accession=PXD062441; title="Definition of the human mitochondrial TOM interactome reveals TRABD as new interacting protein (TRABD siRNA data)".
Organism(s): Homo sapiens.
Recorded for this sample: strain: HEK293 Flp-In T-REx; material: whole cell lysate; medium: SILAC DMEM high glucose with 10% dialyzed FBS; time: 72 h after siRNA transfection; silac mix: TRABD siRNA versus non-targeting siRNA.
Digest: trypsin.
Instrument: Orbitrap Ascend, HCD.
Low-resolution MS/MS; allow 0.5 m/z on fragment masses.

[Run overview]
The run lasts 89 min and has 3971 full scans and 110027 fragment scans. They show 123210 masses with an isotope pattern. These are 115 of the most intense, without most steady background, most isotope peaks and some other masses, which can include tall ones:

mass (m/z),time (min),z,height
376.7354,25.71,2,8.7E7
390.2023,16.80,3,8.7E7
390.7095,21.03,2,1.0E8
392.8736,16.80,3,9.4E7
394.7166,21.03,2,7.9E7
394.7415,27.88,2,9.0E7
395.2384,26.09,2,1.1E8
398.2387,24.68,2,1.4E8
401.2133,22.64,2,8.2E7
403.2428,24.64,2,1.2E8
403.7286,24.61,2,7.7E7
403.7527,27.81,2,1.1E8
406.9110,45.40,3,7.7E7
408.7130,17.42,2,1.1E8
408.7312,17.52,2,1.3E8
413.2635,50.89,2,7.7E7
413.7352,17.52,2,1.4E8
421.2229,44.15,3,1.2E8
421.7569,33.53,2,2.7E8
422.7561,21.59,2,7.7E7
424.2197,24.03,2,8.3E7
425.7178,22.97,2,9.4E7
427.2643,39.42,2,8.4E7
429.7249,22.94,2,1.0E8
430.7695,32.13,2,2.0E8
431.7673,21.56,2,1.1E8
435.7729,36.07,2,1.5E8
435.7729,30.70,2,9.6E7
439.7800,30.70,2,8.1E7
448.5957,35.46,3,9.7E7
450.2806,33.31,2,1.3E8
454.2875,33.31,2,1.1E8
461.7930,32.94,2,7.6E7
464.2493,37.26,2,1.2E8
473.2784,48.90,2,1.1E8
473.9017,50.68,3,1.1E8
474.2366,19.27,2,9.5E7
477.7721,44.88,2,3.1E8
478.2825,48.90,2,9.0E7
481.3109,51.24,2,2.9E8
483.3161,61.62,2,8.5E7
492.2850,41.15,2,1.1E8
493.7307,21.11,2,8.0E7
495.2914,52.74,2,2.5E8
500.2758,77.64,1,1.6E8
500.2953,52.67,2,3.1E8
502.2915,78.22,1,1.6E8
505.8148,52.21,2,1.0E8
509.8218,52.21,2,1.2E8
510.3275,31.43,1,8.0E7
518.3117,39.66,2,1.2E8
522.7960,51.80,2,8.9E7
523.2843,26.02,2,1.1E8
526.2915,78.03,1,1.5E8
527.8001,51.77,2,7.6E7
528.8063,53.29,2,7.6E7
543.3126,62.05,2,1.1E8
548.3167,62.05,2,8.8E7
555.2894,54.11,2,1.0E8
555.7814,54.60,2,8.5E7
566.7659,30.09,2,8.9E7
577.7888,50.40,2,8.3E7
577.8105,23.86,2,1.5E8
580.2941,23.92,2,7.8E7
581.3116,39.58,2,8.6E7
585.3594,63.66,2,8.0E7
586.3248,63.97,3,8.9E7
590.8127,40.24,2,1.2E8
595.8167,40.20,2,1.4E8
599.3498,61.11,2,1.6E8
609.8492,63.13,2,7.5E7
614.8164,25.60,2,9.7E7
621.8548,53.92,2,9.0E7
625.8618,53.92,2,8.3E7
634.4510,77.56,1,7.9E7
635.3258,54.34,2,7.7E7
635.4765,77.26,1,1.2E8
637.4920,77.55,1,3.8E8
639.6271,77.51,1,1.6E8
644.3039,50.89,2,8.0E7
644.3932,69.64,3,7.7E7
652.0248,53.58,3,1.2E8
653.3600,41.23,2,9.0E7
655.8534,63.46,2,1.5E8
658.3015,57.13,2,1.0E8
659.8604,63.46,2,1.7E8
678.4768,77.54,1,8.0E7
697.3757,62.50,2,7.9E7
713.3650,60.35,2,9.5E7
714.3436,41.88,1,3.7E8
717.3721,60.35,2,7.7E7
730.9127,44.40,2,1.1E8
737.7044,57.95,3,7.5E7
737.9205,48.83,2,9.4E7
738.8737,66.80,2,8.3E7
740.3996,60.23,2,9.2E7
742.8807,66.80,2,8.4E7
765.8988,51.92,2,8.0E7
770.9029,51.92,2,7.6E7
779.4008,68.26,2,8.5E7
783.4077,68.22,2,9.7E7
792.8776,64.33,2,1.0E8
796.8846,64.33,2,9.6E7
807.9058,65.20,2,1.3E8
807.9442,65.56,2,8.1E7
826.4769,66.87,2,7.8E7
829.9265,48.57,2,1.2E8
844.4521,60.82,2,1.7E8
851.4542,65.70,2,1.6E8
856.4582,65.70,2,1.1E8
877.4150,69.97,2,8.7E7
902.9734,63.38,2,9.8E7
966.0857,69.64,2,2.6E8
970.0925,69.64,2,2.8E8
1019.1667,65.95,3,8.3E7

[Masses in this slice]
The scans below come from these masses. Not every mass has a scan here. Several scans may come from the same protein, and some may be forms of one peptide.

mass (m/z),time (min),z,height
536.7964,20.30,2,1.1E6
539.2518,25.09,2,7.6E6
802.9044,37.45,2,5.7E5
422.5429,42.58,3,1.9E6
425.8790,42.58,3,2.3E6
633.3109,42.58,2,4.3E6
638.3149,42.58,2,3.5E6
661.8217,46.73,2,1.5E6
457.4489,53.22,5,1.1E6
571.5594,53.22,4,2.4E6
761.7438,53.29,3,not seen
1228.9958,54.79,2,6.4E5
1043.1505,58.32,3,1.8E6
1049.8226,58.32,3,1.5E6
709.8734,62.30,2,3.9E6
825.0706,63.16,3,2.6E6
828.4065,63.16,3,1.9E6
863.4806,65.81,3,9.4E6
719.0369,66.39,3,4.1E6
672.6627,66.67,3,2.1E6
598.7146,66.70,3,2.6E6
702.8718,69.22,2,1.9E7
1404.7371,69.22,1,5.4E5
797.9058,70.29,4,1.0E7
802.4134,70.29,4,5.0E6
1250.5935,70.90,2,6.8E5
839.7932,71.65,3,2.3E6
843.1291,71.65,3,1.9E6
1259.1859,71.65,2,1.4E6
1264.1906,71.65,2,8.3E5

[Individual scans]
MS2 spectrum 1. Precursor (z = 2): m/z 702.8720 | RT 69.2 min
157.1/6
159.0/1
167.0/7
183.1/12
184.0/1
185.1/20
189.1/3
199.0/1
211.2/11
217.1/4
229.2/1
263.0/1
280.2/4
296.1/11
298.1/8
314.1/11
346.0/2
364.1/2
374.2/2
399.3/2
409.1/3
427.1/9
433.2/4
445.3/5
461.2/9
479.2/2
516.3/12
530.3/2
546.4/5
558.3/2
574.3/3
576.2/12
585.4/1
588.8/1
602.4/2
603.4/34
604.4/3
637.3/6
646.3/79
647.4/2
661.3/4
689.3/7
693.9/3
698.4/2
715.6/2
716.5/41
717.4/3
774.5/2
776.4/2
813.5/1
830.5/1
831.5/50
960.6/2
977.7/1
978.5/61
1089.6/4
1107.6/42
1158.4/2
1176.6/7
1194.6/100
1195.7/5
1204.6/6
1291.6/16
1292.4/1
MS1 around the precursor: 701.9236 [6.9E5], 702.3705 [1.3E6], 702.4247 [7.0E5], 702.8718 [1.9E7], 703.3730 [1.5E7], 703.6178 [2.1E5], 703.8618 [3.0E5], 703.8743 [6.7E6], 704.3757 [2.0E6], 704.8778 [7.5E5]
Likeliest peptide: LPSEFDLSAFLR(+10)
Assignment confidence: 0.99
Source protein: Beta-galactosidase (lacZ, P00722, Escherichia coli)
Interpreted peaks:
| m/z | ion |
|---|---|
| 167.0 | y1-H2O |
| 183.1 | a2 |
| 185.1 | y1 |
| 211.2 | b2 |
| 409.1 | b4-H2O |
| 427.1 | b4 |
| 445.3 | y3 |
| 516.3 | y4 |
| 546.4 | a5 |
| 574.3 | b5 |
| 603.4 | y5 |
| 604.4 | y5 isotope |
| 637.3 | y11-H2O++ |
| 646.3 | y11++ |
| 661.3 | a6 |
| 689.3 | b6 |
| 693.9 | parent-H2O++ |
| 698.4 | y6-H2O |
| 716.5 | y6 |
| 717.4 | y6 isotope |
| 774.5 | a7 |
| 831.5 | y7 |
| 978.5 | y8 |
| 1107.6 | y9 |
| 1176.6 | y10-H2O |
| 1194.6 | y10 |
| 1195.7 | y10 isotope |
| 1291.6 | y11 |

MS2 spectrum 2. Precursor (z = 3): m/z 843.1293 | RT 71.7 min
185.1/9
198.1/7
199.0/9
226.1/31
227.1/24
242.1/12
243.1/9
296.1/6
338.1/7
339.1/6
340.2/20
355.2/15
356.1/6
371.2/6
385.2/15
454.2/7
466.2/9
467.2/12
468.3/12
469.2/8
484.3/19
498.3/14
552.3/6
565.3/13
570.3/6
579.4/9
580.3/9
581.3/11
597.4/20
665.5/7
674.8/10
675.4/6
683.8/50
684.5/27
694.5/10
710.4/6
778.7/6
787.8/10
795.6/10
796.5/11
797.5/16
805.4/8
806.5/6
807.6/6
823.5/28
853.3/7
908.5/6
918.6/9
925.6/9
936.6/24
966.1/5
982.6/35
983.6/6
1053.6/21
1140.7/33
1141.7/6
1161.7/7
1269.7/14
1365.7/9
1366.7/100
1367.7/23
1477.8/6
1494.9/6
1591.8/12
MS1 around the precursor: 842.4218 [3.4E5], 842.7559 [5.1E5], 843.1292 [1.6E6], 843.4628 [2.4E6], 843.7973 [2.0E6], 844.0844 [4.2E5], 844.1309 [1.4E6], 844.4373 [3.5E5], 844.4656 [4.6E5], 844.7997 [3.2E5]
Likeliest peptide: QLIELPELPQPESAGQLWLTVR(+10)
Assignment confidence: 0.99
Source protein: Beta-galactosidase (lacZ, P00722, Escherichia coli)
Interpreted peaks:
| m/z | ion |
|---|---|
| 185.1 | y1 |
| 242.1 | b2 |
| 355.2 | b3 |
| 385.2 | y3 |
| 466.2 | b4-H2O |
| 467.2 | b4-NH3 |
| 484.3 | b4 |
| 498.3 | y4 |
| 579.4 | b5-H2O |
| 581.3 | b10++ |
| 597.4 | b5 |
| 683.8 | y12++ |
| 684.5 | y5 |
| 694.5 | b6 or b12++ |
| 796.5 | y14++ |
| 797.5 | y6 |
| 805.4 | b7-H2O |
| 823.5 | b7 |
| 918.6 | b8-H2O |
| 925.6 | y7 |
| 936.6 | b8 |
| 966.1 | y17++ |
| 982.6 | y8 |
| 983.6 | y8 isotope |
| 1053.6 | y9 |
| 1140.7 | y10 |
| 1141.7 | y10 isotope |
| 1161.7 | b10 |
| 1269.7 | y11 |
| 1366.7 | y12 |
| 1367.7 | y12 isotope |
| 1477.8 | y13-NH3 |
| 1494.9 | y13 |
| 1591.8 | y14 |

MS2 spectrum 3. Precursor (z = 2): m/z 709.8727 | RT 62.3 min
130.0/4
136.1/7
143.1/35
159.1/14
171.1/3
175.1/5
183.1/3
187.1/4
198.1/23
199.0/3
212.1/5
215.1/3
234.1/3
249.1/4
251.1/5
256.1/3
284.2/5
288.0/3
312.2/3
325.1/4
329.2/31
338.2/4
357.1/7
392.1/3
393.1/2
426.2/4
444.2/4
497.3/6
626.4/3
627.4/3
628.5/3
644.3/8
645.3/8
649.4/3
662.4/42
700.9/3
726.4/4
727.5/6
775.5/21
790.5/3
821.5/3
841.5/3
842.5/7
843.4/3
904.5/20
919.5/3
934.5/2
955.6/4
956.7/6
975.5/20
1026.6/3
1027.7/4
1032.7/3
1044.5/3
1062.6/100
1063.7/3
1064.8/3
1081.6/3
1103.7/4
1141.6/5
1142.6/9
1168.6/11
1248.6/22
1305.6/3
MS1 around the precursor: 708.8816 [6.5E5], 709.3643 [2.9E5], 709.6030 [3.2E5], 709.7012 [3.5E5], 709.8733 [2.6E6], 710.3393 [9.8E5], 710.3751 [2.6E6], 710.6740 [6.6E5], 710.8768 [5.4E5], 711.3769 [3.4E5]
Likeliest peptide: (cam)-LWSAEIPNLYR
Assignment confidence: 0.80
Could also be: something else (0.20)
Source protein: Beta-galactosidase (lacZ, P00722, Escherichia coli), if the peptide is right
Interpreted peaks:
| m/z | ion |
|---|---|
| 136.1 | imm Y |
| 143.1 | a1 |
| 159.1 | imm W |
| 171.1 | b1 |
| 175.1 | y1 |
| 329.2 | a2 |
| 338.2 | y2 |
| 357.1 | b2 |
| 426.2 | b3-H2O |
| 444.2 | b3 |
| 497.3 | b4-H2O |
| 626.4 | b5-H2O |
| 644.3 | b5 |
| 645.3 | y5-NH3 |
| 662.4 | y5 |
| 700.9 | parent-H2O++ |
| 775.5 | y6 |
| 904.5 | y7 |
| 975.5 | y8 |
| 1044.5 | y9-H2O |
| 1062.6 | y9 |
| 1081.6 | b9 |
| 1248.6 | y10 |

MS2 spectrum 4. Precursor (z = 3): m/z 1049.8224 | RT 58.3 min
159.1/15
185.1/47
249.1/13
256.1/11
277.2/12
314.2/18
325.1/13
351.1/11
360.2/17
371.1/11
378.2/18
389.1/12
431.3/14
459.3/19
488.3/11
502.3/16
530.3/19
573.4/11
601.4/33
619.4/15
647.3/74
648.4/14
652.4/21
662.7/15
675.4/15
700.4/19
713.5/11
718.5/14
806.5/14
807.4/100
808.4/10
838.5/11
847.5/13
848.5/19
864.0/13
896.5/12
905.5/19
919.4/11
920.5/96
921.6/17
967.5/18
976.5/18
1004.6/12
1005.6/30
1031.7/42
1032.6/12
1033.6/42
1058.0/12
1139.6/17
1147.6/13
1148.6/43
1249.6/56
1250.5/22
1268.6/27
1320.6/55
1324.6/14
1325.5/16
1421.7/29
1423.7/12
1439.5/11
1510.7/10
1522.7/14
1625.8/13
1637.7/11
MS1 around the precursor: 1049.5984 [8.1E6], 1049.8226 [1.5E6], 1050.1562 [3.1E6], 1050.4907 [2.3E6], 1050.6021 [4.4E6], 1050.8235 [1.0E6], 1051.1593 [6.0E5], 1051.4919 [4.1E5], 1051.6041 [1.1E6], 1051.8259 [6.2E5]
Likeliest peptide: SVDPSR(+10)PVQYEGGGADTTATDIIC(cam)PMYAR(+10)
Assignment confidence: 0.99
Source protein: Beta-galactosidase (lacZ, P00722, Escherichia coli)
Interpreted peaks:
| m/z | ion |
|---|---|
| 159.1 | a2 |
| 185.1 | y1 |
| 256.1 | y2 |
| 647.3 | y5 |
| 648.4 | y5 isotope |
| 652.4 | b6 |
| 807.4 | y6 |
| 808.4 | y6 isotope |
| 848.5 | b8 |
| 864.0 | b17++ |
| 905.5 | b18-H2O++ |
| 920.5 | y7 |
| 921.6 | y7 isotope |
| 976.5 | b9 |
| 1033.6 | y8 |
| 1058.0 | b21++ |
| 1139.6 | b10 |
| 1148.6 | y9 |
| 1249.6 | y10 |
| 1250.5 | y10 isotope |
| 1268.6 | b11 |
| 1320.6 | y11 |
| 1325.5 | b12 |
| 1421.7 | y12 |
| 1423.7 | y26++ |
| 1510.7 | b15 |
| 1522.7 | y13 |
| 1625.8 | b16 |
| 1637.7 | y14 |

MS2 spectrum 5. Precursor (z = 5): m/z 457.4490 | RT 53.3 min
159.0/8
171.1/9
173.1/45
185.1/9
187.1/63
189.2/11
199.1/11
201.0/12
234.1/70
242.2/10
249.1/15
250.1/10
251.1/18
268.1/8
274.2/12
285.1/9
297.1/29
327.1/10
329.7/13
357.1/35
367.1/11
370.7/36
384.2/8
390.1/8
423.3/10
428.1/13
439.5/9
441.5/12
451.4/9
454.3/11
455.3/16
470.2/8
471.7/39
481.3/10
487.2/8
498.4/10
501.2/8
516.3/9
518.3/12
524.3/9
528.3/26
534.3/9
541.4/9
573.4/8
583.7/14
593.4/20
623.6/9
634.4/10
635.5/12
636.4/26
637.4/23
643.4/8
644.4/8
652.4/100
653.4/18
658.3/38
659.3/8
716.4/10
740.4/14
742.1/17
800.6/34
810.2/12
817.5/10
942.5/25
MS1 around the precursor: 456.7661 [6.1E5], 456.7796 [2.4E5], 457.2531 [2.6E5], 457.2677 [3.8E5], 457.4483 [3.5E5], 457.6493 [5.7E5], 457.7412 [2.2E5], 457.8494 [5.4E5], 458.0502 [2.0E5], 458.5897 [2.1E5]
Likeliest peptide: DVSLLHK(+8)PTTQISDFHVATR(+10)
Assignment confidence: 0.99
Source protein: Beta-galactosidase (lacZ, P00722, Escherichia coli)
Interpreted peaks:
| m/z | ion |
|---|---|
| 185.1 | y1 |
| 187.1 | a2 |
| 268.1 | y2-H2O |
| 274.2 | a3 |
| 357.1 | y3 |
| 370.7 | y6++ |
| 471.7 | y8++ |
| 528.3 | b5 or y9++ |
| 593.4 | y5 |
| 740.4 | y6 |
| 742.1 | y13++ |
| 810.2 | y14++ |
| 942.5 | y8 |

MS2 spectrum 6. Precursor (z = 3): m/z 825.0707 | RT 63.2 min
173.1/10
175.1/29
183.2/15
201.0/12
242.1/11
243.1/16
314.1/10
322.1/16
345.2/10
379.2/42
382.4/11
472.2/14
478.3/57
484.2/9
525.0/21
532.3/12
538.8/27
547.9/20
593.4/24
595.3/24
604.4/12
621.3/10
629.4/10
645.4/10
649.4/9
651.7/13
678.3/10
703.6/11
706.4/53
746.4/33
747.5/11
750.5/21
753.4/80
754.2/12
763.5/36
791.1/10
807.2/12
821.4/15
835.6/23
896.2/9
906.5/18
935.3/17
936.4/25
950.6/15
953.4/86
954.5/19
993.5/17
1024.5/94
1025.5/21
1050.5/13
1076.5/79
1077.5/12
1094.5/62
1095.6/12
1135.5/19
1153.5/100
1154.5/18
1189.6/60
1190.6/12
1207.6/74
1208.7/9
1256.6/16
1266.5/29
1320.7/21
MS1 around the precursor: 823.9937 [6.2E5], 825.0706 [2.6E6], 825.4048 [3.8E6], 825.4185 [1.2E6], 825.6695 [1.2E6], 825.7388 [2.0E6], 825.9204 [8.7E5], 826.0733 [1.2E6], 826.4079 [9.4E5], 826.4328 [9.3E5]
Likeliest peptide: AVVELHTADGTLIEAEAC(cam)DVGFR
Assignment confidence: 0.99
Source protein: Beta-galactosidase (lacZ, P00722, Escherichia coli)
Interpreted peaks:
| m/z | ion |
|---|---|
| 175.1 | y1 |
| 242.1 | a3 |
| 322.1 | y2 |
| 379.2 | y3 |
| 478.3 | y4 |
| 538.8 | b11-H2O++ |
| 547.9 | b11++ |
| 593.4 | y5 |
| 595.3 | b12-H2O++ |
| 604.4 | b12++ |
| 621.3 | a6 |
| 649.4 | b6 |
| 750.5 | b7 |
| 753.4 | y6 |
| 754.2 | y6 isotope |
| 821.4 | b8 |
| 936.4 | b9 |
| 953.4 | y8 |
| 954.5 | y8 isotope |
| 993.5 | b10 |
| 1024.5 | y9 |
| 1025.5 | y9 isotope |
| 1076.5 | b21++ |
| 1094.5 | b11 |
| 1095.6 | b11 isotope |
| 1135.5 | y10-H2O |
| 1153.5 | y10 |
| 1154.5 | y10 isotope |
| 1189.6 | b12-H2O |
| 1190.6 | b12-H2O isotope |
| 1207.6 | b12 |
| 1208.7 | b12 isotope |
| 1266.5 | y11 |
| 1320.7 | b13 |

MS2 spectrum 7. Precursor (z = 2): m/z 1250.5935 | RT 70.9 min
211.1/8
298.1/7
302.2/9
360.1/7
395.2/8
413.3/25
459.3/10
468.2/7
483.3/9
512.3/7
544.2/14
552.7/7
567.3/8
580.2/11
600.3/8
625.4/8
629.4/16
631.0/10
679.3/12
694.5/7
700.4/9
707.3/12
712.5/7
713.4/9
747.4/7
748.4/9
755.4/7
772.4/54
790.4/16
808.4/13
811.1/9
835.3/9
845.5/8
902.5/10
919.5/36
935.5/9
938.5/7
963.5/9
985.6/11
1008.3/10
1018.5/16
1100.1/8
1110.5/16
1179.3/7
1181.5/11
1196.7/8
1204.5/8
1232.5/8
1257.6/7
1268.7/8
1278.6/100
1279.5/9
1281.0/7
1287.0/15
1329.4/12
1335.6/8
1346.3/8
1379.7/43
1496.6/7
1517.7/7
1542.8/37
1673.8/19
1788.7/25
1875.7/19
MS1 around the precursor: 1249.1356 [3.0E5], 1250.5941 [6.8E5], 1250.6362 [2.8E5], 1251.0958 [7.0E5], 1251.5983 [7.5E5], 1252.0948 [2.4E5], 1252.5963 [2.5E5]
Likeliest peptide: WDLPLSDMYTPYVFPSENGLR
Assignment confidence: 0.99
Source protein: Beta-galactosidase (lacZ, P00722, Escherichia coli)
Interpreted peaks:
| m/z | ion |
|---|---|
| 302.2 | b2 |
| 459.3 | y4 |
| 512.3 | b4 |
| 625.4 | b5 |
| 631.0 | y11-H2O++ |
| 694.5 | b6-H2O |
| 712.5 | b6 |
| 755.4 | y7-NH3 |
| 772.4 | y7 |
| 919.5 | y8 |
| 938.5 | y16++ |
| 1018.5 | y9 |
| 1100.1 | y19++ |
| 1181.5 | y10 |
| 1204.5 | b10-H2O |
| 1278.6 | y11 |
| 1279.5 | y11 isotope |
| 1379.7 | y12 |
| 1542.8 | y13 |
| 1673.8 | y14 |
| 1788.7 | y15 |
| 1875.7 | y16 |

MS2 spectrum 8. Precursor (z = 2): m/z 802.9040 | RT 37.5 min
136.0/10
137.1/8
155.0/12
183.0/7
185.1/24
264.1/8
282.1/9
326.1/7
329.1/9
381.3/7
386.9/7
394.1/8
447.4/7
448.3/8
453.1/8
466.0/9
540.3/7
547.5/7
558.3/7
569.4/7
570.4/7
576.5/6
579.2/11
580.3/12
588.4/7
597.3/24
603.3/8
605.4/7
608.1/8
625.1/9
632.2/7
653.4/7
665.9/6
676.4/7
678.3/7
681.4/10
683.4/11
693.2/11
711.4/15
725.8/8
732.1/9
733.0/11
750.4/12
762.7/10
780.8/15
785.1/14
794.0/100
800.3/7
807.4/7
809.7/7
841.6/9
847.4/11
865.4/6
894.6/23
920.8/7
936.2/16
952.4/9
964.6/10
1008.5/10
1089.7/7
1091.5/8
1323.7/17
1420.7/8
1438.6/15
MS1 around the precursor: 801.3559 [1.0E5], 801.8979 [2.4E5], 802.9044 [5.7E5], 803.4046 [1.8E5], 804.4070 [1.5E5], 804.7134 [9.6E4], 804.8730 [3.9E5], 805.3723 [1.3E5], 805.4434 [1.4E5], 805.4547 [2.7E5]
Likeliest peptide: R(+10)DWENPGVTQLNR(+10)
Assignment confidence: 0.99
Source protein: Beta-galactosidase (lacZ, P00722, Escherichia coli)
Interpreted peaks:
| m/z | ion |
|---|---|
| 185.1 | y1 |
| 264.1 | b2-H2O |
| 282.1 | b2 |
| 540.3 | y4 |
| 579.2 | b4-H2O |
| 580.3 | b4-NH3 |
| 597.3 | b4 |
| 653.4 | y11-H2O++ |
| 683.4 | a5 |
| 693.2 | b5-H2O |
| 711.4 | b5 |
| 794.0 | parent-H2O++ |
| 847.4 | b7-H2O |
| 865.4 | b7 |
| 894.6 | y8 |
| 1008.5 | y9 |
| 1323.7 | y11 |
| 1438.6 | y12 |

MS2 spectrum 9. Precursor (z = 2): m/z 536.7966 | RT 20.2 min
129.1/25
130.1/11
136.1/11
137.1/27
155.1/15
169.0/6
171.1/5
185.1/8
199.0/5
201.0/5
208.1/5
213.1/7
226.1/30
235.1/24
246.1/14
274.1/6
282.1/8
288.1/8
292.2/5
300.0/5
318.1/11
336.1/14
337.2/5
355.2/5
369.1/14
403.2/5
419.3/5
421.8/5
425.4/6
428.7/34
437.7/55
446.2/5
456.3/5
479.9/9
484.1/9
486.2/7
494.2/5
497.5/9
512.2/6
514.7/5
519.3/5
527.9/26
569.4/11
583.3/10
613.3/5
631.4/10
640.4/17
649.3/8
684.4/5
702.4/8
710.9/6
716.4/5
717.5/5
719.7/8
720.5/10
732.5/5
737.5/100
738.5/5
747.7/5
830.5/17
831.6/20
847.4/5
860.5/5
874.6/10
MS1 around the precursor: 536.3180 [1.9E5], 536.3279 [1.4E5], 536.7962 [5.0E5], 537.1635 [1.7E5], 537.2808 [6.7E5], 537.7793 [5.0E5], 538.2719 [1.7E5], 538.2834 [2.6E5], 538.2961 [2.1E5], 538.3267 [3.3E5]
Likeliest peptide: TPHPALTEAK(+8)
Assignment confidence: 0.99
Source protein: Beta-galactosidase (lacZ, P00722, Escherichia coli)
Interpreted peaks:
| m/z | ion |
|---|---|
| 137.1 | y1-H2O |
| 155.1 | y1 |
| 171.1 | a2 |
| 199.0 | b2 |
| 208.1 | y2-H2O |
| 226.1 | y2 |
| 318.1 | b3-H2O |
| 336.1 | b3 |
| 355.2 | y3 |
| 428.7 | y8-H2O++ |
| 437.7 | y8++ |
| 456.3 | y4 |
| 527.9 | parent-H2O++ |
| 569.4 | y5 |
| 640.4 | y6 |
| 720.5 | y7-NH3 |
| 737.5 | y7 |
| 738.5 | y7 isotope |
| 847.4 | b8 |
| 874.6 | y8 |

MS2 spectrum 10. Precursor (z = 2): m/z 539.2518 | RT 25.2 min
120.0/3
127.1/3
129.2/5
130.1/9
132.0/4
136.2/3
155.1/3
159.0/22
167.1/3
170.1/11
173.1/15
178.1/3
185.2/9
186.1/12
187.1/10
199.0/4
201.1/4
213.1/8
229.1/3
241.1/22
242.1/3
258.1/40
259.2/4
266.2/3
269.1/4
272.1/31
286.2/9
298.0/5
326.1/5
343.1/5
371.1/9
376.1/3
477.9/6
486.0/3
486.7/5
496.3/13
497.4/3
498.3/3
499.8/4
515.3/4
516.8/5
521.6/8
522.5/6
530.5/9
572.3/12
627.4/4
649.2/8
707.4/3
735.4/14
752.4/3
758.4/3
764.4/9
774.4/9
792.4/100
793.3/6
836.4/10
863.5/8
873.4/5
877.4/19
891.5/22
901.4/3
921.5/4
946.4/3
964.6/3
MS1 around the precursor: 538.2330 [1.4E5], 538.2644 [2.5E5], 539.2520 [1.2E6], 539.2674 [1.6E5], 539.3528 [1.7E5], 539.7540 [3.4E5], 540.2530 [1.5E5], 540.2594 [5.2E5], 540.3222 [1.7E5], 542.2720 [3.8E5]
Likeliest peptide: WVGYGQDSR(+10)
Assignment confidence: 0.99
Source protein: Beta-galactosidase (lacZ, P00722, Escherichia coli)
Interpreted peaks:
| m/z | ion |
|---|---|
| 136.2 | imm Y |
| 167.1 | y1-H2O |
| 185.2 | y1 |
| 258.1 | y4++ or a2 |
| 272.1 | y2 |
| 286.2 | b2 |
| 343.1 | b3 |
| 498.3 | y4-NH3 |
| 515.3 | y4 |
| 530.5 | parent-H2O++ |
| 572.3 | y5 |
| 735.4 | y6 |
| 774.4 | y7-H2O |
| 792.4 | y7 |
| 793.3 | y7 isotope |
| 873.4 | y8-H2O |
| 891.5 | y8 |

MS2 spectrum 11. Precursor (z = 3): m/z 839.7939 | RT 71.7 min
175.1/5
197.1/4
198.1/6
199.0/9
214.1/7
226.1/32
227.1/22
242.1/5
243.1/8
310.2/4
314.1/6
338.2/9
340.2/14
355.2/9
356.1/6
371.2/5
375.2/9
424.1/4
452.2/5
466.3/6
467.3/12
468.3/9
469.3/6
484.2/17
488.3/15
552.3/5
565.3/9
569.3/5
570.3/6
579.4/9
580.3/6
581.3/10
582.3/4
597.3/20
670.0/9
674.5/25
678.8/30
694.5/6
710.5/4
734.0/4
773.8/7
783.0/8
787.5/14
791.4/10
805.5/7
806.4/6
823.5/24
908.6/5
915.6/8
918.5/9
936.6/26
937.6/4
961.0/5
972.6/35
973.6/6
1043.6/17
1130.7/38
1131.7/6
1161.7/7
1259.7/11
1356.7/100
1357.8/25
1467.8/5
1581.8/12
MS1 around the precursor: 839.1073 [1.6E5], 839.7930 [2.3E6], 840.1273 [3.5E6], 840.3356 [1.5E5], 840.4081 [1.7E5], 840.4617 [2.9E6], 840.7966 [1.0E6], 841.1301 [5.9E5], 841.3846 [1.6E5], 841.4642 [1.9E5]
Compared with scan 2, the neutral mass is about 10.01 Da lighter. Shared peaks include that scan's b2, b3, b4, b5, b7, b8, b10 and b10++. Shifted by that mass: scan 2's y1 to 175.1, y3 to 375.2, y4 to 488.3, y5 to 674.5, y6 to 787.5.
Likeliest peptide: QLIELPELPQPESAGQLWLTVR
Assignment confidence: 0.99
Source protein: Beta-galactosidase (lacZ, P00722, Escherichia coli)
Interpreted peaks:
| m/z | ion |
|---|---|
| 175.1 | y1 |
| 214.1 | a2 |
| 242.1 | b2 |
| 338.2 | b3-NH3 |
| 355.2 | b3 |
| 375.2 | y3 |
| 466.3 | b4-H2O |
| 467.3 | b4-NH3 |
| 484.2 | b4 |
| 488.3 | y4 |
| 579.4 | b5-H2O |
| 581.3 | b10++ |
| 597.3 | b5 |
| 670.0 | y12-H2O++ |
| 674.5 | y5 |
| 678.8 | y12++ |
| 734.0 | y13-H2O++ |
| 787.5 | y6 |
| 791.4 | y14++ |
| 805.5 | b7-H2O |
| 823.5 | b7 |
| 908.6 | a8 |
| 915.6 | y7 |
| 918.5 | b8-H2O |
| 936.6 | b8 |
| 937.6 | b8 isotope |
| 961.0 | y17++ |
| 972.6 | y8 |
| 973.6 | y8 isotope |
| 1043.6 | y9 |
| 1130.7 | y10 |
| 1131.7 | y10 isotope |
| 1161.7 | b10 |
| 1259.7 | y11 |
| 1356.7 | y12 |
| 1357.8 | y12 isotope |
| 1467.8 | y13-NH3 |
| 1581.8 | y14 |

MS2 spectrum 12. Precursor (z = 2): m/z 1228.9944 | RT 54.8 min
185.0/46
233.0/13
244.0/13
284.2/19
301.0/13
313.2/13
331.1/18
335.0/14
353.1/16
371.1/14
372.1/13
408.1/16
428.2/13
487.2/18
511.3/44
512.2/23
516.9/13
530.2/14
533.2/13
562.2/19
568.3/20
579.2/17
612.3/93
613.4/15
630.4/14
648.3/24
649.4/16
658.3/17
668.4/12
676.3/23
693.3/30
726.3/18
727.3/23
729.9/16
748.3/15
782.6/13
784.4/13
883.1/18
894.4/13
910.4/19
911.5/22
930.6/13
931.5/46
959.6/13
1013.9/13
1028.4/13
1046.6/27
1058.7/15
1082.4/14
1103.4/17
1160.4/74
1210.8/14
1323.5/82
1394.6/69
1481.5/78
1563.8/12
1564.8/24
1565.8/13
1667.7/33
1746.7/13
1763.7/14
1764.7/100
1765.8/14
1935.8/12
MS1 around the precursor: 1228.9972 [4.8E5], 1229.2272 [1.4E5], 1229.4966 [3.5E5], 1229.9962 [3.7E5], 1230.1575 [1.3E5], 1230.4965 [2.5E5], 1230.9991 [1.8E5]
Likeliest peptide: YDENGNPWSAYGGDFGDTPNDR(+10)
Assignment confidence: 0.99
Source protein: Beta-galactosidase (lacZ, P00722, Escherichia coli)
Interpreted peaks:
| m/z | ion |
|---|---|
| 185.0 | y1 |
| 408.1 | b3 |
| 511.3 | y4 |
| 562.2 | b5-NH3 |
| 579.2 | b5 |
| 612.3 | y5 |
| 613.4 | y5 isotope |
| 676.3 | b6-NH3 |
| 693.3 | b6 |
| 727.3 | y6 |
| 784.4 | y7 |
| 883.1 | y16++ |
| 931.5 | y8 |
| 1028.4 | y9-H2O |
| 1046.6 | y9 |
| 1103.4 | y10 |
| 1160.4 | y11 |
| 1323.5 | y12 |
| 1394.6 | y13 |
| 1481.5 | y14 |
| 1667.7 | y15 |
| 1746.7 | y16-H2O |
| 1764.7 | y16 |
| 1765.8 | y16 isotope |
| 1935.8 | y18 |

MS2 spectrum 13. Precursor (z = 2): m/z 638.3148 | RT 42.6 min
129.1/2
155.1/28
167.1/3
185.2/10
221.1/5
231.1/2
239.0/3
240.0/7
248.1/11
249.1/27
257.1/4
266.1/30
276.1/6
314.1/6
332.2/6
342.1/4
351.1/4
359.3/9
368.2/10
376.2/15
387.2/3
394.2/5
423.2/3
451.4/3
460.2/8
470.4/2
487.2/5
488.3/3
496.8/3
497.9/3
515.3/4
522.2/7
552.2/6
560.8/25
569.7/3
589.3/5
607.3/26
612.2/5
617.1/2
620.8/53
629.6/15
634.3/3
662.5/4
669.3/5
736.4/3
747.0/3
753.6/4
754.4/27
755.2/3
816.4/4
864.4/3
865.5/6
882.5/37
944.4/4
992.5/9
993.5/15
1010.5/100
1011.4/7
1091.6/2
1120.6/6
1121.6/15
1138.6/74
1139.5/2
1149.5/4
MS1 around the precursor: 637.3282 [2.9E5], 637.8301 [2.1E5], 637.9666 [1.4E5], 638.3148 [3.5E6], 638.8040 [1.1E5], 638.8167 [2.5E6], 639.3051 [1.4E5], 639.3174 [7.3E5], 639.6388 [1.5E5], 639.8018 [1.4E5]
Likeliest peptide: HQQQFFQFR(+10)
Assignment confidence: 0.99
Source protein: Beta-galactosidase (lacZ, P00722, Escherichia coli)
Interpreted peaks:
| m/z | ion |
|---|---|
| 167.1 | y1-H2O |
| 185.2 | y1 |
| 248.1 | b2-H2O |
| 249.1 | b2-NH3 |
| 266.1 | b2 |
| 332.2 | y2 |
| 376.2 | b3-H2O |
| 394.2 | b3 |
| 460.2 | y3 |
| 522.2 | b4 |
| 589.3 | y4-H2O |
| 607.3 | y4 |
| 629.6 | parent-H2O++ |
| 669.3 | b5 |
| 736.4 | y5-H2O |
| 754.4 | y5 |
| 816.4 | b6 |
| 864.4 | y6-H2O |
| 865.5 | y6-NH3 |
| 882.5 | y6 |
| 944.4 | b7 |
| 992.5 | y7-H2O |
| 993.5 | y7-NH3 |
| 1010.5 | y7 |
| 1011.4 | y7 isotope |
| 1091.6 | b8 |
| 1120.6 | y8-H2O |
| 1121.6 | y8-NH3 |
| 1138.6 | y8 |
| 1139.5 | y8 isotope |

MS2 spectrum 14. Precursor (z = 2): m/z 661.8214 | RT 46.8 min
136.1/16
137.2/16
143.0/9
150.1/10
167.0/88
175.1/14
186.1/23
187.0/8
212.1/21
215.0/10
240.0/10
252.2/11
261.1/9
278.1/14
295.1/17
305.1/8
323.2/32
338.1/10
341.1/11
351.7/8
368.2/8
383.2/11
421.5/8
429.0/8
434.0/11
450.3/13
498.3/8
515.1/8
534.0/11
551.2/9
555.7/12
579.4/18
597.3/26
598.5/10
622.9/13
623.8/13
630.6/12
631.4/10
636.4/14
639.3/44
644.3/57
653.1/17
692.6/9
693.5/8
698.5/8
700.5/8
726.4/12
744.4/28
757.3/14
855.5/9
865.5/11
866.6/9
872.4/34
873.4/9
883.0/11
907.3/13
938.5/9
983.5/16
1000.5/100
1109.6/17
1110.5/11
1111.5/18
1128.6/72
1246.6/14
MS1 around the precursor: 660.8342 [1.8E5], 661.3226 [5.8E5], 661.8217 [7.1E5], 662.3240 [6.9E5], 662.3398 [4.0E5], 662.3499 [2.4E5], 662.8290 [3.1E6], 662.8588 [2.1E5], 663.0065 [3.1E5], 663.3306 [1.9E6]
Likeliest peptide: (cam)-HQQQFFQFR
Assignment confidence: 0.60
Could also be: H(cam)QQQFFQFR (0.25)
Source protein: Beta-galactosidase (lacZ, P00722, Escherichia coli)
Interpreted peaks for the first candidate:
| m/z | ion |
|---|---|
| 167.0 | a1 |
| 175.1 | y1 |
| 295.1 | a2 |
| 305.1 | b2-H2O |
| 323.2 | b2 |
| 450.3 | y3 |
| 597.3 | y4 |
| 598.5 | y4 isotope |
| 653.1 | parent-H2O++ |
| 698.5 | a5 |
| 726.4 | b5 |
| 744.4 | y5 |
| 855.5 | b6-H2O or y6-NH3 |
| 872.4 | y6 |
| 983.5 | b7-H2O or y7-NH3 |
| 1000.5 | y7 |
| 1128.6 | y8 |

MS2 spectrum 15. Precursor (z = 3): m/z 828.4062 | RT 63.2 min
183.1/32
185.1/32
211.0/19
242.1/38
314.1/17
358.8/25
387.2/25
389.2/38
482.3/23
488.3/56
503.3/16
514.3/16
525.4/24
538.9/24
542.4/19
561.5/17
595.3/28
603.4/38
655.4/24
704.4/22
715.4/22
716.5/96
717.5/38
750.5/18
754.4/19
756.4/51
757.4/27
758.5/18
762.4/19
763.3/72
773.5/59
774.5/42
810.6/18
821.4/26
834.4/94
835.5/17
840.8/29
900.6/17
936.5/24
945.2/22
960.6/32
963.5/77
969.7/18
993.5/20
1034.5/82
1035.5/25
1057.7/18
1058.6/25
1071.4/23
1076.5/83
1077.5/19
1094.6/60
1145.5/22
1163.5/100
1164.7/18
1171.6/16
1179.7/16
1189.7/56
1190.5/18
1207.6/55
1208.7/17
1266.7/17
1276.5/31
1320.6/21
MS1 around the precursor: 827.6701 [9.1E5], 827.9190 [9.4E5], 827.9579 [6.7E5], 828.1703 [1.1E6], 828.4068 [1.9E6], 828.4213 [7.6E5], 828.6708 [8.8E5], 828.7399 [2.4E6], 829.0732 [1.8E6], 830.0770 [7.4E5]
Relative to scan 6, the neutral mass is about 10.01 Da heavier. Recurring here: that scan's b7, b8, b9, b10, b11, b12, b13 and b21++. Moved by the same mass: that scan's y1 to 185.1, y3 to 389.2, y4 to 488.3, y5 to 603.4, y6 to 763.3.
Likeliest peptide: AVVELHTADGTLIEAEAC(cam)DVGFR(+10)
Assignment confidence: 0.99
Source protein: Beta-galactosidase (lacZ, P00722, Escherichia coli)
Interpreted peaks:
| m/z | ion |
|---|---|
| 185.1 | y1 |
| 242.1 | a3 |
| 389.2 | y3 |
| 482.3 | y8++ |
| 488.3 | y4 |
| 538.9 | b11-H2O++ |
| 595.3 | b12-H2O++ |
| 603.4 | y5 |
| 716.5 | b14-H2O++ |
| 750.5 | b7 |
| 763.3 | y6 |
| 821.4 | b8 |
| 834.4 | y7 |
| 835.5 | y7 isotope |
| 936.5 | b9 |
| 963.5 | y8 |
| 993.5 | b10 |
| 1034.5 | y9 |
| 1035.5 | y9 isotope |
| 1076.5 | b21++ |
| 1094.6 | b11 |
| 1145.5 | y10-H2O |
| 1163.5 | y10 |
| 1164.7 | y10 isotope |
| 1189.7 | b12-H2O |
| 1190.5 | b12-H2O isotope |
| 1207.6 | b12 |
| 1208.7 | b12 isotope |
| 1276.5 | y11 |
| 1320.6 | b13 |

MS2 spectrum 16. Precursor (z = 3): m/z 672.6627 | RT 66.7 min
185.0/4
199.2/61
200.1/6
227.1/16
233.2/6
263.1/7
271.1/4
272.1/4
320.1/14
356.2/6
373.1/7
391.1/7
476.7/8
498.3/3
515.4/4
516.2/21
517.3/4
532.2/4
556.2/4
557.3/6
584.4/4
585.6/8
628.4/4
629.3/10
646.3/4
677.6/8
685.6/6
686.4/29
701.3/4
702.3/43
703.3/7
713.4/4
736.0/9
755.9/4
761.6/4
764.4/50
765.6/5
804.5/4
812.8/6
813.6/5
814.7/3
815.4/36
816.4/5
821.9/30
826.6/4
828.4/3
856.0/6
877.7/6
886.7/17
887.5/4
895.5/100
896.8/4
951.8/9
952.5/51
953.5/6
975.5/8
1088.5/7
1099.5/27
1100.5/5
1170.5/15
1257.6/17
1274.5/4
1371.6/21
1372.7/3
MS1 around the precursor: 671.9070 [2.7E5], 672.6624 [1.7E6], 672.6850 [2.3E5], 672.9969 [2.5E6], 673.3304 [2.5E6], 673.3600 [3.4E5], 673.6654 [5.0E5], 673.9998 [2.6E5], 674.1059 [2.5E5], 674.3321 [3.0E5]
Likeliest peptide: IIFDGVNSAFHLWC(cam)NGR(+10)
Assignment confidence: 0.99
Source protein: Beta-galactosidase (lacZ, P00722, Escherichia coli)
Interpreted peaks:
| m/z | ion |
|---|---|
| 185.0 | y1 |
| 199.2 | a2 |
| 227.1 | b2 |
| 356.2 | y3 |
| 498.3 | y4-H2O |
| 516.2 | y4 |
| 517.3 | y4 isotope |
| 585.6 | y9++ |
| 629.3 | y10++ |
| 677.6 | y11-H2O++ |
| 686.4 | y11++ |
| 702.3 | y5 |
| 703.3 | y5 isotope |
| 736.0 | y12++ |
| 764.4 | y13++ |
| 812.8 | y14-H2O++ |
| 815.4 | y6 |
| 816.4 | y6 isotope |
| 821.9 | y14++ or b14-H2O++ |
| 828.4 | b8-H2O |
| 886.7 | y15-H2O++ |
| 895.5 | y15++ |
| 951.8 | y16++ |
| 952.5 | y7 |
| 953.5 | y7 isotope |
| 1099.5 | y8 |
| 1100.5 | y8 isotope |
| 1170.5 | y9 |
| 1257.6 | y10 |
| 1371.6 | y11 |
| 1372.7 | y11 isotope |

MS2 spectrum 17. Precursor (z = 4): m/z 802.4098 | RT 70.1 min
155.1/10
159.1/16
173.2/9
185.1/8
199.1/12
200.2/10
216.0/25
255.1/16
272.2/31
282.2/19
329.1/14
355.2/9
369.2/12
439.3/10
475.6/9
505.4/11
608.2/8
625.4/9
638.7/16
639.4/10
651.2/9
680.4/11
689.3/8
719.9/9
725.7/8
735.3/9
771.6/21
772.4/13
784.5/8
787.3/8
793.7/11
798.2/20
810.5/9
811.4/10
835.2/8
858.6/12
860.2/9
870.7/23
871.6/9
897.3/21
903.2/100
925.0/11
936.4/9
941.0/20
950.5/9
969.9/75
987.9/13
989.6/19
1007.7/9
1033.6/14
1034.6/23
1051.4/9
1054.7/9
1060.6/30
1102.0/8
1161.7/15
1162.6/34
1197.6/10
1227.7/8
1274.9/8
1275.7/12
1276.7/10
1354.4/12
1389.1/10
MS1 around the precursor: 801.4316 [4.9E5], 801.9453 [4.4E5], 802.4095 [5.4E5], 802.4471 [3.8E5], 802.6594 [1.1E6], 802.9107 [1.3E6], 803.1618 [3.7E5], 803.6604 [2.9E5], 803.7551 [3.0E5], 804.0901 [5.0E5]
Likeliest peptide: WLSLPGETR(+10)PLILC(cam)EYAHAMGNSLGGFAK(+8)
Assignment confidence: 0.99
Source protein: Beta-galactosidase (lacZ, P00722, Escherichia coli)
Interpreted peaks:
| m/z | ion |
|---|---|
| 155.1 | y1 |
| 159.1 | imm W |
| 185.1 | b3-H2O++ |
| 272.2 | a2 |
| 282.2 | b2-H2O |
| 355.2 | y3-H2O |
| 369.2 | b3-H2O |
| 719.9 | y20+++ |
| 798.2 | parent-H2O++++ |
| 858.6 | y9 |
| 903.2 | y25+++ |
| 941.0 | y26+++ |
| 969.9 | b16++ or y27+++ |
| 989.6 | y10 |
| 1007.7 | y28+++ |
| 1033.6 | b9-NH3 |
| 1060.6 | y11 |
| 1197.6 | y12 |
| 1354.4 | y25++ |
| 1389.1 | b25++ |

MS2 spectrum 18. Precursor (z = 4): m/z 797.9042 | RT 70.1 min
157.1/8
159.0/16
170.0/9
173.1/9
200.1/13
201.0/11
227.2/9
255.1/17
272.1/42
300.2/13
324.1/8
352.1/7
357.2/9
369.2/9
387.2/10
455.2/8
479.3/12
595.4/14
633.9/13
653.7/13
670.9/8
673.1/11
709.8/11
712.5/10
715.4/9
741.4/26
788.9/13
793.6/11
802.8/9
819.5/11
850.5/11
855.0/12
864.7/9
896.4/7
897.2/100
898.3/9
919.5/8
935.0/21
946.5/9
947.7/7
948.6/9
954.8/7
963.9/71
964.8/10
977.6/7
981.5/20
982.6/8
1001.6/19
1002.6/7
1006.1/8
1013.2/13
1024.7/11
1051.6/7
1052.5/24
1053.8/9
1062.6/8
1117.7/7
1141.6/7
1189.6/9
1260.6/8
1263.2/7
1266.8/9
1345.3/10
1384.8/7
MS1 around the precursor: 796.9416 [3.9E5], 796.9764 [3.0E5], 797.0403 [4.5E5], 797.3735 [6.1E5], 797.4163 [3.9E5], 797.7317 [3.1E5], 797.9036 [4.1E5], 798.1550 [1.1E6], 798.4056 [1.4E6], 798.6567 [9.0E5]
Compared with scan 17, the neutral mass is about 18.02 Da lighter. Shifted by that mass, divided by the ion's charge: scan 17's y25++ to 1345.3, y25+++ to 897.2, y26+++ to 935.0, y28+++ to 1001.6.
Likeliest peptide: WLSLPGETRPLILC(cam)EYAHAMGNSLGGFAK
Assignment confidence: 0.99
Source protein: Beta-galactosidase (lacZ, P00722, Escherichia coli)
Interpreted peaks:
| m/z | ion |
|---|---|
| 159.0 | imm W |
| 272.1 | a2 |
| 300.2 | b2 |
| 369.2 | b3-H2O |
| 387.2 | b3 |
| 479.3 | y5 |
| 595.4 | y12++ |
| 712.5 | y14++ |
| 802.8 | y22+++ |
| 850.5 | y9 |
| 897.2 | y25+++ |
| 935.0 | y26+++ |
| 963.9 | y27+++ |
| 981.5 | y10 |
| 982.6 | y10 isotope |
| 1001.6 | y28+++ |
| 1052.5 | y11 |
| 1189.6 | y12 |
| 1260.6 | y13 |
| 1345.3 | y25++ |

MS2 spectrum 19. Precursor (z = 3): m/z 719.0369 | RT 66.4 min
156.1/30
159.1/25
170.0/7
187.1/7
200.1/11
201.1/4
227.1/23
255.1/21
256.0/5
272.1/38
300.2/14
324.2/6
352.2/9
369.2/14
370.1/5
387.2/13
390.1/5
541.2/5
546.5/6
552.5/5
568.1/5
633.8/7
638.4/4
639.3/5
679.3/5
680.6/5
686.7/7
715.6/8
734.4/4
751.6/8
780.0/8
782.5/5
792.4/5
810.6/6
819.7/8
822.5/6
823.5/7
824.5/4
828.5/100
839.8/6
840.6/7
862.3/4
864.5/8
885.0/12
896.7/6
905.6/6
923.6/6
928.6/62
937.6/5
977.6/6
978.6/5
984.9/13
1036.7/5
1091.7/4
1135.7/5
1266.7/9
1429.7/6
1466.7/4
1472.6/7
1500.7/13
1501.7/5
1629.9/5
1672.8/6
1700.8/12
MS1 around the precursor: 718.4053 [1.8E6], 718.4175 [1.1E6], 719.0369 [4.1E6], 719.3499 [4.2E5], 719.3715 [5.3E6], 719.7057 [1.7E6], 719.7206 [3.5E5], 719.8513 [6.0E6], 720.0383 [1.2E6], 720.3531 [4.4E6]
Compared with scan 18, the neutral mass is about 1033.50 Da lighter. Recurring here: scan 18's b2 and b3. Shifted by that mass, divided by the ion's charge: scan 18's y12 to 156.1 (y1 here), y13 to 227.1 (y2 here), y25++ to 828.5 (y14++ here).
Likeliest peptide: WLSLPGETRPLILC(cam)EYAH
Assignment confidence: 0.99
Source protein: Beta-galactosidase (lacZ, P00722, Escherichia coli)
Interpreted peaks:
| m/z | ion |
|---|---|
| 156.1 | y1 |
| 159.1 | imm W |
| 227.1 | y2 |
| 272.1 | a2 |
| 300.2 | b2 |
| 369.2 | b3-H2O |
| 370.1 | b3-H2O isotope |
| 387.2 | b3 |
| 390.1 | y3 |
| 679.3 | y5 |
| 686.7 | y11++ |
| 751.6 | y12++ |
| 780.0 | y13++ |
| 792.4 | y6 |
| 828.5 | y14++ |
| 885.0 | y15++ |
| 928.6 | y16++ |
| 984.9 | y17++ |

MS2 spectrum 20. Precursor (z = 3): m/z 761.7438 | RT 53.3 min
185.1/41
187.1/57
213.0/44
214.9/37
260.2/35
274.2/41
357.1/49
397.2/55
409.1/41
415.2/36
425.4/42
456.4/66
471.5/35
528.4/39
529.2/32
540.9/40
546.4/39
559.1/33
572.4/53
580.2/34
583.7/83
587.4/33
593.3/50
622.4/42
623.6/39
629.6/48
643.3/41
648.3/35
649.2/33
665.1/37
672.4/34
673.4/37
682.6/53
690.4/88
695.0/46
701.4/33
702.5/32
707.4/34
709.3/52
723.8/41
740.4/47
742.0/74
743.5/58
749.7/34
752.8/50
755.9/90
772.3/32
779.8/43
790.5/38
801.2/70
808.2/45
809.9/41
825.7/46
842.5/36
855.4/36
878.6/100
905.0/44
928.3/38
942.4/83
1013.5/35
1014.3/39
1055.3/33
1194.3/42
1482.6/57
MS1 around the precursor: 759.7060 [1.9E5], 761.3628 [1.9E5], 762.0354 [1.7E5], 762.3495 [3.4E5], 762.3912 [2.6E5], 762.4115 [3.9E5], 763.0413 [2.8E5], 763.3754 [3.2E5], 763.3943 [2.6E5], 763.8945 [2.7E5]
The same neutral mass as scan 5, at another charge and at about the same time. Shared peaks include that scan's y1, y3, y5, y6, y8, y13++ and y14++.
Likeliest peptide: DVSLLHK(+8)PTTQISDFHVATR(+10)
Assignment confidence: 0.99
Source protein: Beta-galactosidase (lacZ, P00722, Escherichia coli)
Interpreted peaks:
| m/z | ion |
|---|---|
| 185.1 | y1 |
| 187.1 | a2 |
| 214.9 | b2 |
| 274.2 | a3 |
| 357.1 | y3 |
| 415.2 | b4 |
| 456.4 | y4 |
| 528.4 | b5 or y9++ |
| 593.3 | y5 |
| 643.3 | y11++ or b17+++ |
| 690.4 | y18+++ |
| 740.4 | y6 |
| 742.0 | y13++ |
| 755.9 | parent-H2O+++ |
| 772.3 | b14++ |
| 809.9 | y14++ |
| 855.4 | y7 |
| 878.6 | y15++ |
| 942.4 | y8 |
| 1055.3 | y9 |
| 1482.6 | y13 |

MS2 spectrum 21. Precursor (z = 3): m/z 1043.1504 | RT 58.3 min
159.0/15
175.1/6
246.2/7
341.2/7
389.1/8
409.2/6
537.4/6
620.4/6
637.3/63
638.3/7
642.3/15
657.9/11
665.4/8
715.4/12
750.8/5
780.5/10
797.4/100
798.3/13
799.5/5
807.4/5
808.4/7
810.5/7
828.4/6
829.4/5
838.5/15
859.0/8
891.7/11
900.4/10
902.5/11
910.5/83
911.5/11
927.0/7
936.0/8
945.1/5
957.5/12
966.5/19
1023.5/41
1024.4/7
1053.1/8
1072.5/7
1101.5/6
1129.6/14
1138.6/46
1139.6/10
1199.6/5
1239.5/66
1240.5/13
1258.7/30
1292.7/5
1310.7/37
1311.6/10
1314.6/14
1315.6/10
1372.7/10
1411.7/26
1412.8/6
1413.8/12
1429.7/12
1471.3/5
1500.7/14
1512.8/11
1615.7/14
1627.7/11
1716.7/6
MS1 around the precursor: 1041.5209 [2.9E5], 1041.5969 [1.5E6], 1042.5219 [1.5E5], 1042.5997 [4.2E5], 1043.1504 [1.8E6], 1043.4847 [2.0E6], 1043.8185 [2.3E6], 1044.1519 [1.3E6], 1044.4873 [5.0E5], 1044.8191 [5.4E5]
Likeliest peptide: SVDPSRPVQYEGGGADTTATDIIC(cam)PMYAR
Assignment confidence: 0.99
Source protein: Beta-galactosidase (lacZ, P00722, Escherichia coli)
Interpreted peaks:
| m/z | ion |
|---|---|
| 159.0 | a2 |
| 175.1 | y1 |
| 246.2 | y2 |
| 409.2 | y3 |
| 637.3 | y5 |
| 638.3 | y5 isotope |
| 642.3 | b6 |
| 715.4 | b14++ |
| 750.8 | b15++ |
| 797.4 | y6 |
| 798.3 | y6 isotope |
| 808.4 | b16++ |
| 810.5 | a8 |
| 838.5 | b8 |
| 859.0 | b17++ |
| 900.4 | b18-H2O++ |
| 910.5 | y7 |
| 911.5 | y7 isotope |
| 945.1 | b19++ |
| 966.5 | b9 |
| 1023.5 | y8 |
| 1024.4 | y8 isotope |
| 1053.1 | b21++ |
| 1072.5 | y20-H2O++ |
| 1129.6 | b10 |
| 1138.6 | y9 |
| 1139.6 | y9 isotope |
| 1239.5 | y10 |
| 1240.5 | y10 isotope |
| 1258.7 | b11 |
| 1292.7 | y11-H2O |
| 1310.7 | y11 |
| 1311.6 | y11 isotope |
| 1372.7 | b13 |
| 1411.7 | y12 |
| 1412.8 | y12 isotope |
| 1413.8 | y26++ |
| 1429.7 | b14 |
| 1471.3 | y27++ |
| 1500.7 | b15 |
| 1512.8 | y13 |
| 1615.7 | b16 |
| 1627.7 | y14 |
| 1716.7 | b17 |

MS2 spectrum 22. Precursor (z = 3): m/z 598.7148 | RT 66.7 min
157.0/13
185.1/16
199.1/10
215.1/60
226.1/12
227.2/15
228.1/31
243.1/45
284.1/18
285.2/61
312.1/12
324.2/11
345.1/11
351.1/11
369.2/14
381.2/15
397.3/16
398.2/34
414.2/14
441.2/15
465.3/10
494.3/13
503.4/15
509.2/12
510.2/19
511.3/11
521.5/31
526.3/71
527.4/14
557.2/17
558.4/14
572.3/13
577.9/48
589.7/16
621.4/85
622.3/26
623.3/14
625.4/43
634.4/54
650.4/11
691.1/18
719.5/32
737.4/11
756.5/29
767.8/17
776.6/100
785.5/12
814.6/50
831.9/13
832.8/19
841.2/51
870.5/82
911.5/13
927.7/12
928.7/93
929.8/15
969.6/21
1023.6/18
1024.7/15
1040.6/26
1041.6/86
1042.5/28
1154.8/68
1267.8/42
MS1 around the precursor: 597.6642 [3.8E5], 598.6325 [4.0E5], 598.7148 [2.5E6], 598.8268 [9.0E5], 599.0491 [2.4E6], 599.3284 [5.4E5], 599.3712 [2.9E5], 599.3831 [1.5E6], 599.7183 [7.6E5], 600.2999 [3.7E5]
Likeliest peptide: IENGLLLLNGK(+8)PLLIR(+10)
Assignment confidence: 0.99
Source protein: Beta-galactosidase (lacZ, P00722, Escherichia coli)
Interpreted peaks:
| m/z | ion |
|---|---|
| 185.1 | y1 |
| 215.1 | a2 |
| 243.1 | b2 |
| 397.3 | b4-NH3 |
| 414.2 | b4 |
| 465.3 | y8++ |
| 509.2 | b5-H2O |
| 510.2 | b5-NH3 or b10-H2O++ |
| 521.5 | y9++ |
| 577.9 | y10++ |
| 621.4 | y5 |
| 622.3 | y5 isotope |
| 634.4 | y11++ |
| 691.1 | y12++ |
| 719.5 | y13++ |
| 776.6 | y14++ |
| 814.6 | y7 |
| 841.2 | y15++ |
| 911.5 | y8-NH3 |
| 928.7 | y8 |
| 929.8 | y8 isotope |
| 1041.6 | y9 |
| 1042.5 | y9 isotope |
| 1154.8 | y10 |
| 1267.8 | y11 |

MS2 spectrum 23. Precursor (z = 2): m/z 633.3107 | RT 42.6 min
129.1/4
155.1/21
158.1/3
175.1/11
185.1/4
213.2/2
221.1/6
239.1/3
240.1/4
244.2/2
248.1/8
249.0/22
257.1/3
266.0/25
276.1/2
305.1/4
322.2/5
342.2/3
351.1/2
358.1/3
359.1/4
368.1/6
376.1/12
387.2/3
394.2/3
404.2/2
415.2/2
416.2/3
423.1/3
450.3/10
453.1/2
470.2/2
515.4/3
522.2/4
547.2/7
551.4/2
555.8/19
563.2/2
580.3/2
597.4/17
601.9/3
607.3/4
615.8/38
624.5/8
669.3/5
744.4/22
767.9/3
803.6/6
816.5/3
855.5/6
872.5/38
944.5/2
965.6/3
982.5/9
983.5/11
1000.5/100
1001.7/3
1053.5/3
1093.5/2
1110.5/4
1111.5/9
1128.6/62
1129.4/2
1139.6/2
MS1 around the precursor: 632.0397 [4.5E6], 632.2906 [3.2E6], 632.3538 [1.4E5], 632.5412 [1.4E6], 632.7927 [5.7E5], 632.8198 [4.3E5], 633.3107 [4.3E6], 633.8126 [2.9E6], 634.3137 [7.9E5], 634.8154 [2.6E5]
Compared with scan 13, the neutral mass is about 10.01 Da lighter. Shared peaks include scan 13's b2, b3, b4, b5, b6 and b7. Shifted by that mass: scan 13's y1 to 175.1, y2 to 322.2, y3 to 450.3, y4 to 597.4, y5 to 744.4.
Likeliest peptide: HQQQFFQFR
Assignment confidence: 0.99
Source protein: Beta-galactosidase (lacZ, P00722, Escherichia coli)
Interpreted peaks:
| m/z | ion |
|---|---|
| 158.1 | y1-NH3 |
| 175.1 | y1 |
| 248.1 | b2-H2O |
| 249.0 | b2-NH3 |
| 266.0 | b2 |
| 305.1 | y2-NH3 |
| 322.2 | y2 |
| 376.1 | b3-H2O |
| 394.2 | b3 |
| 450.3 | y3 |
| 522.2 | b4 |
| 580.3 | y4-NH3 |
| 597.4 | y4 |
| 669.3 | b5 |
| 744.4 | y5 |
| 816.5 | b6 |
| 855.5 | y6-NH3 |
| 872.5 | y6 |
| 944.5 | b7 |
| 982.5 | y7-H2O |
| 983.5 | y7-NH3 |
| 1000.5 | y7 |
| 1111.5 | y8-NH3 |
| 1128.6 | y8 |
| 1129.4 | y8 isotope |

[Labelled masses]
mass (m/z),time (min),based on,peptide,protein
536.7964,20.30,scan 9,TPHPALTEAK(+8),lacZ
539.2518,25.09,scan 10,WVGYGQDSR(+10),lacZ
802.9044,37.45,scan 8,R(+10)DWENPGVTQLNR(+10),lacZ
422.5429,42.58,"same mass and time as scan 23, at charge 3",HQQQFFQFR,lacZ
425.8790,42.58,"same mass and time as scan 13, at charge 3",HQQQFFQFR(+10),lacZ
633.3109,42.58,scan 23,HQQQFFQFR,lacZ
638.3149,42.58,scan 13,HQQQFFQFR(+10),lacZ
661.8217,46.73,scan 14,(cam)-HQQQFFQFR (site uncertain),lacZ
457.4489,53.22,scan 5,DVSLLHK(+8)PTTQISDFHVATR(+10),lacZ
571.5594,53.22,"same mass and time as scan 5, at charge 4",DVSLLHK(+8)PTTQISDFHVATR(+10),lacZ
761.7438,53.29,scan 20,DVSLLHK(+8)PTTQISDFHVATR(+10),lacZ
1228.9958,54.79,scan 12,YDENGNPWSAYGGDFGDTPNDR(+10),lacZ
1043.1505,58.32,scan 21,SVDPSRPVQYEGGGADTTATDIIC(cam)PMYAR,lacZ
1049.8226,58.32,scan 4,SVDPSR(+10)PVQYEGGGADTTATDIIC(cam)PMYAR(+10),lacZ
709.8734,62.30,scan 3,(cam)-LWSAEIPNLYR (uncertain),"lacZ, if the peptide is right"
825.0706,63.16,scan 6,AVVELHTADGTLIEAEAC(cam)DVGFR,lacZ
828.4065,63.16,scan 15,AVVELHTADGTLIEAEAC(cam)DVGFR(+10),lacZ
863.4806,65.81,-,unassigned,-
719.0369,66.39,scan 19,WLSLPGETRPLILC(cam)EYAH,lacZ
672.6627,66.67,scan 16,IIFDGVNSAFHLWC(cam)NGR(+10),lacZ
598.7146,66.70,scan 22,IENGLLLLNGK(+8)PLLIR(+10),lacZ
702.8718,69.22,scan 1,LPSEFDLSAFLR(+10),lacZ
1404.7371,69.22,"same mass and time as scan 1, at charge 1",LPSEFDLSAFLR(+10),lacZ
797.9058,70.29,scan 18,WLSLPGETRPLILC(cam)EYAHAMGNSLGGFAK,lacZ
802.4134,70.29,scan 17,WLSLPGETR(+10)PLILC(cam)EYAHAMGNSLGGFAK(+8),lacZ
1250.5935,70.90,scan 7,WDLPLSDMYTPYVFPSENGLR,lacZ
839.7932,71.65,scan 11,QLIELPELPQPESAGQLWLTVR,lacZ
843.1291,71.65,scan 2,QLIELPELPQPESAGQLWLTVR(+10),lacZ
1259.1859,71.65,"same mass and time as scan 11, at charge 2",QLIELPELPQPESAGQLWLTVR,lacZ
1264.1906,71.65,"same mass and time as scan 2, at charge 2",QLIELPELPQPESAGQLWLTVR(+10),lacZ

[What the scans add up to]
- Scans 1, 2, 4, 5, 6, 7, 8, 9, 10, 11, 12, 13, 14, 15, 16, 17, 18, 19, 20, 21, 22 and 23: 15 peptides of Beta-galactosidase (lacZ, P00722, Escherichia coli). These scans cover residues 15-27, 142-179, 212-231, 312-334, 338-353, 478-506, 524-552, 579-600, 613-631, 679-700 and 919-939 of its 1024 residues. Scan 3 may belong here too.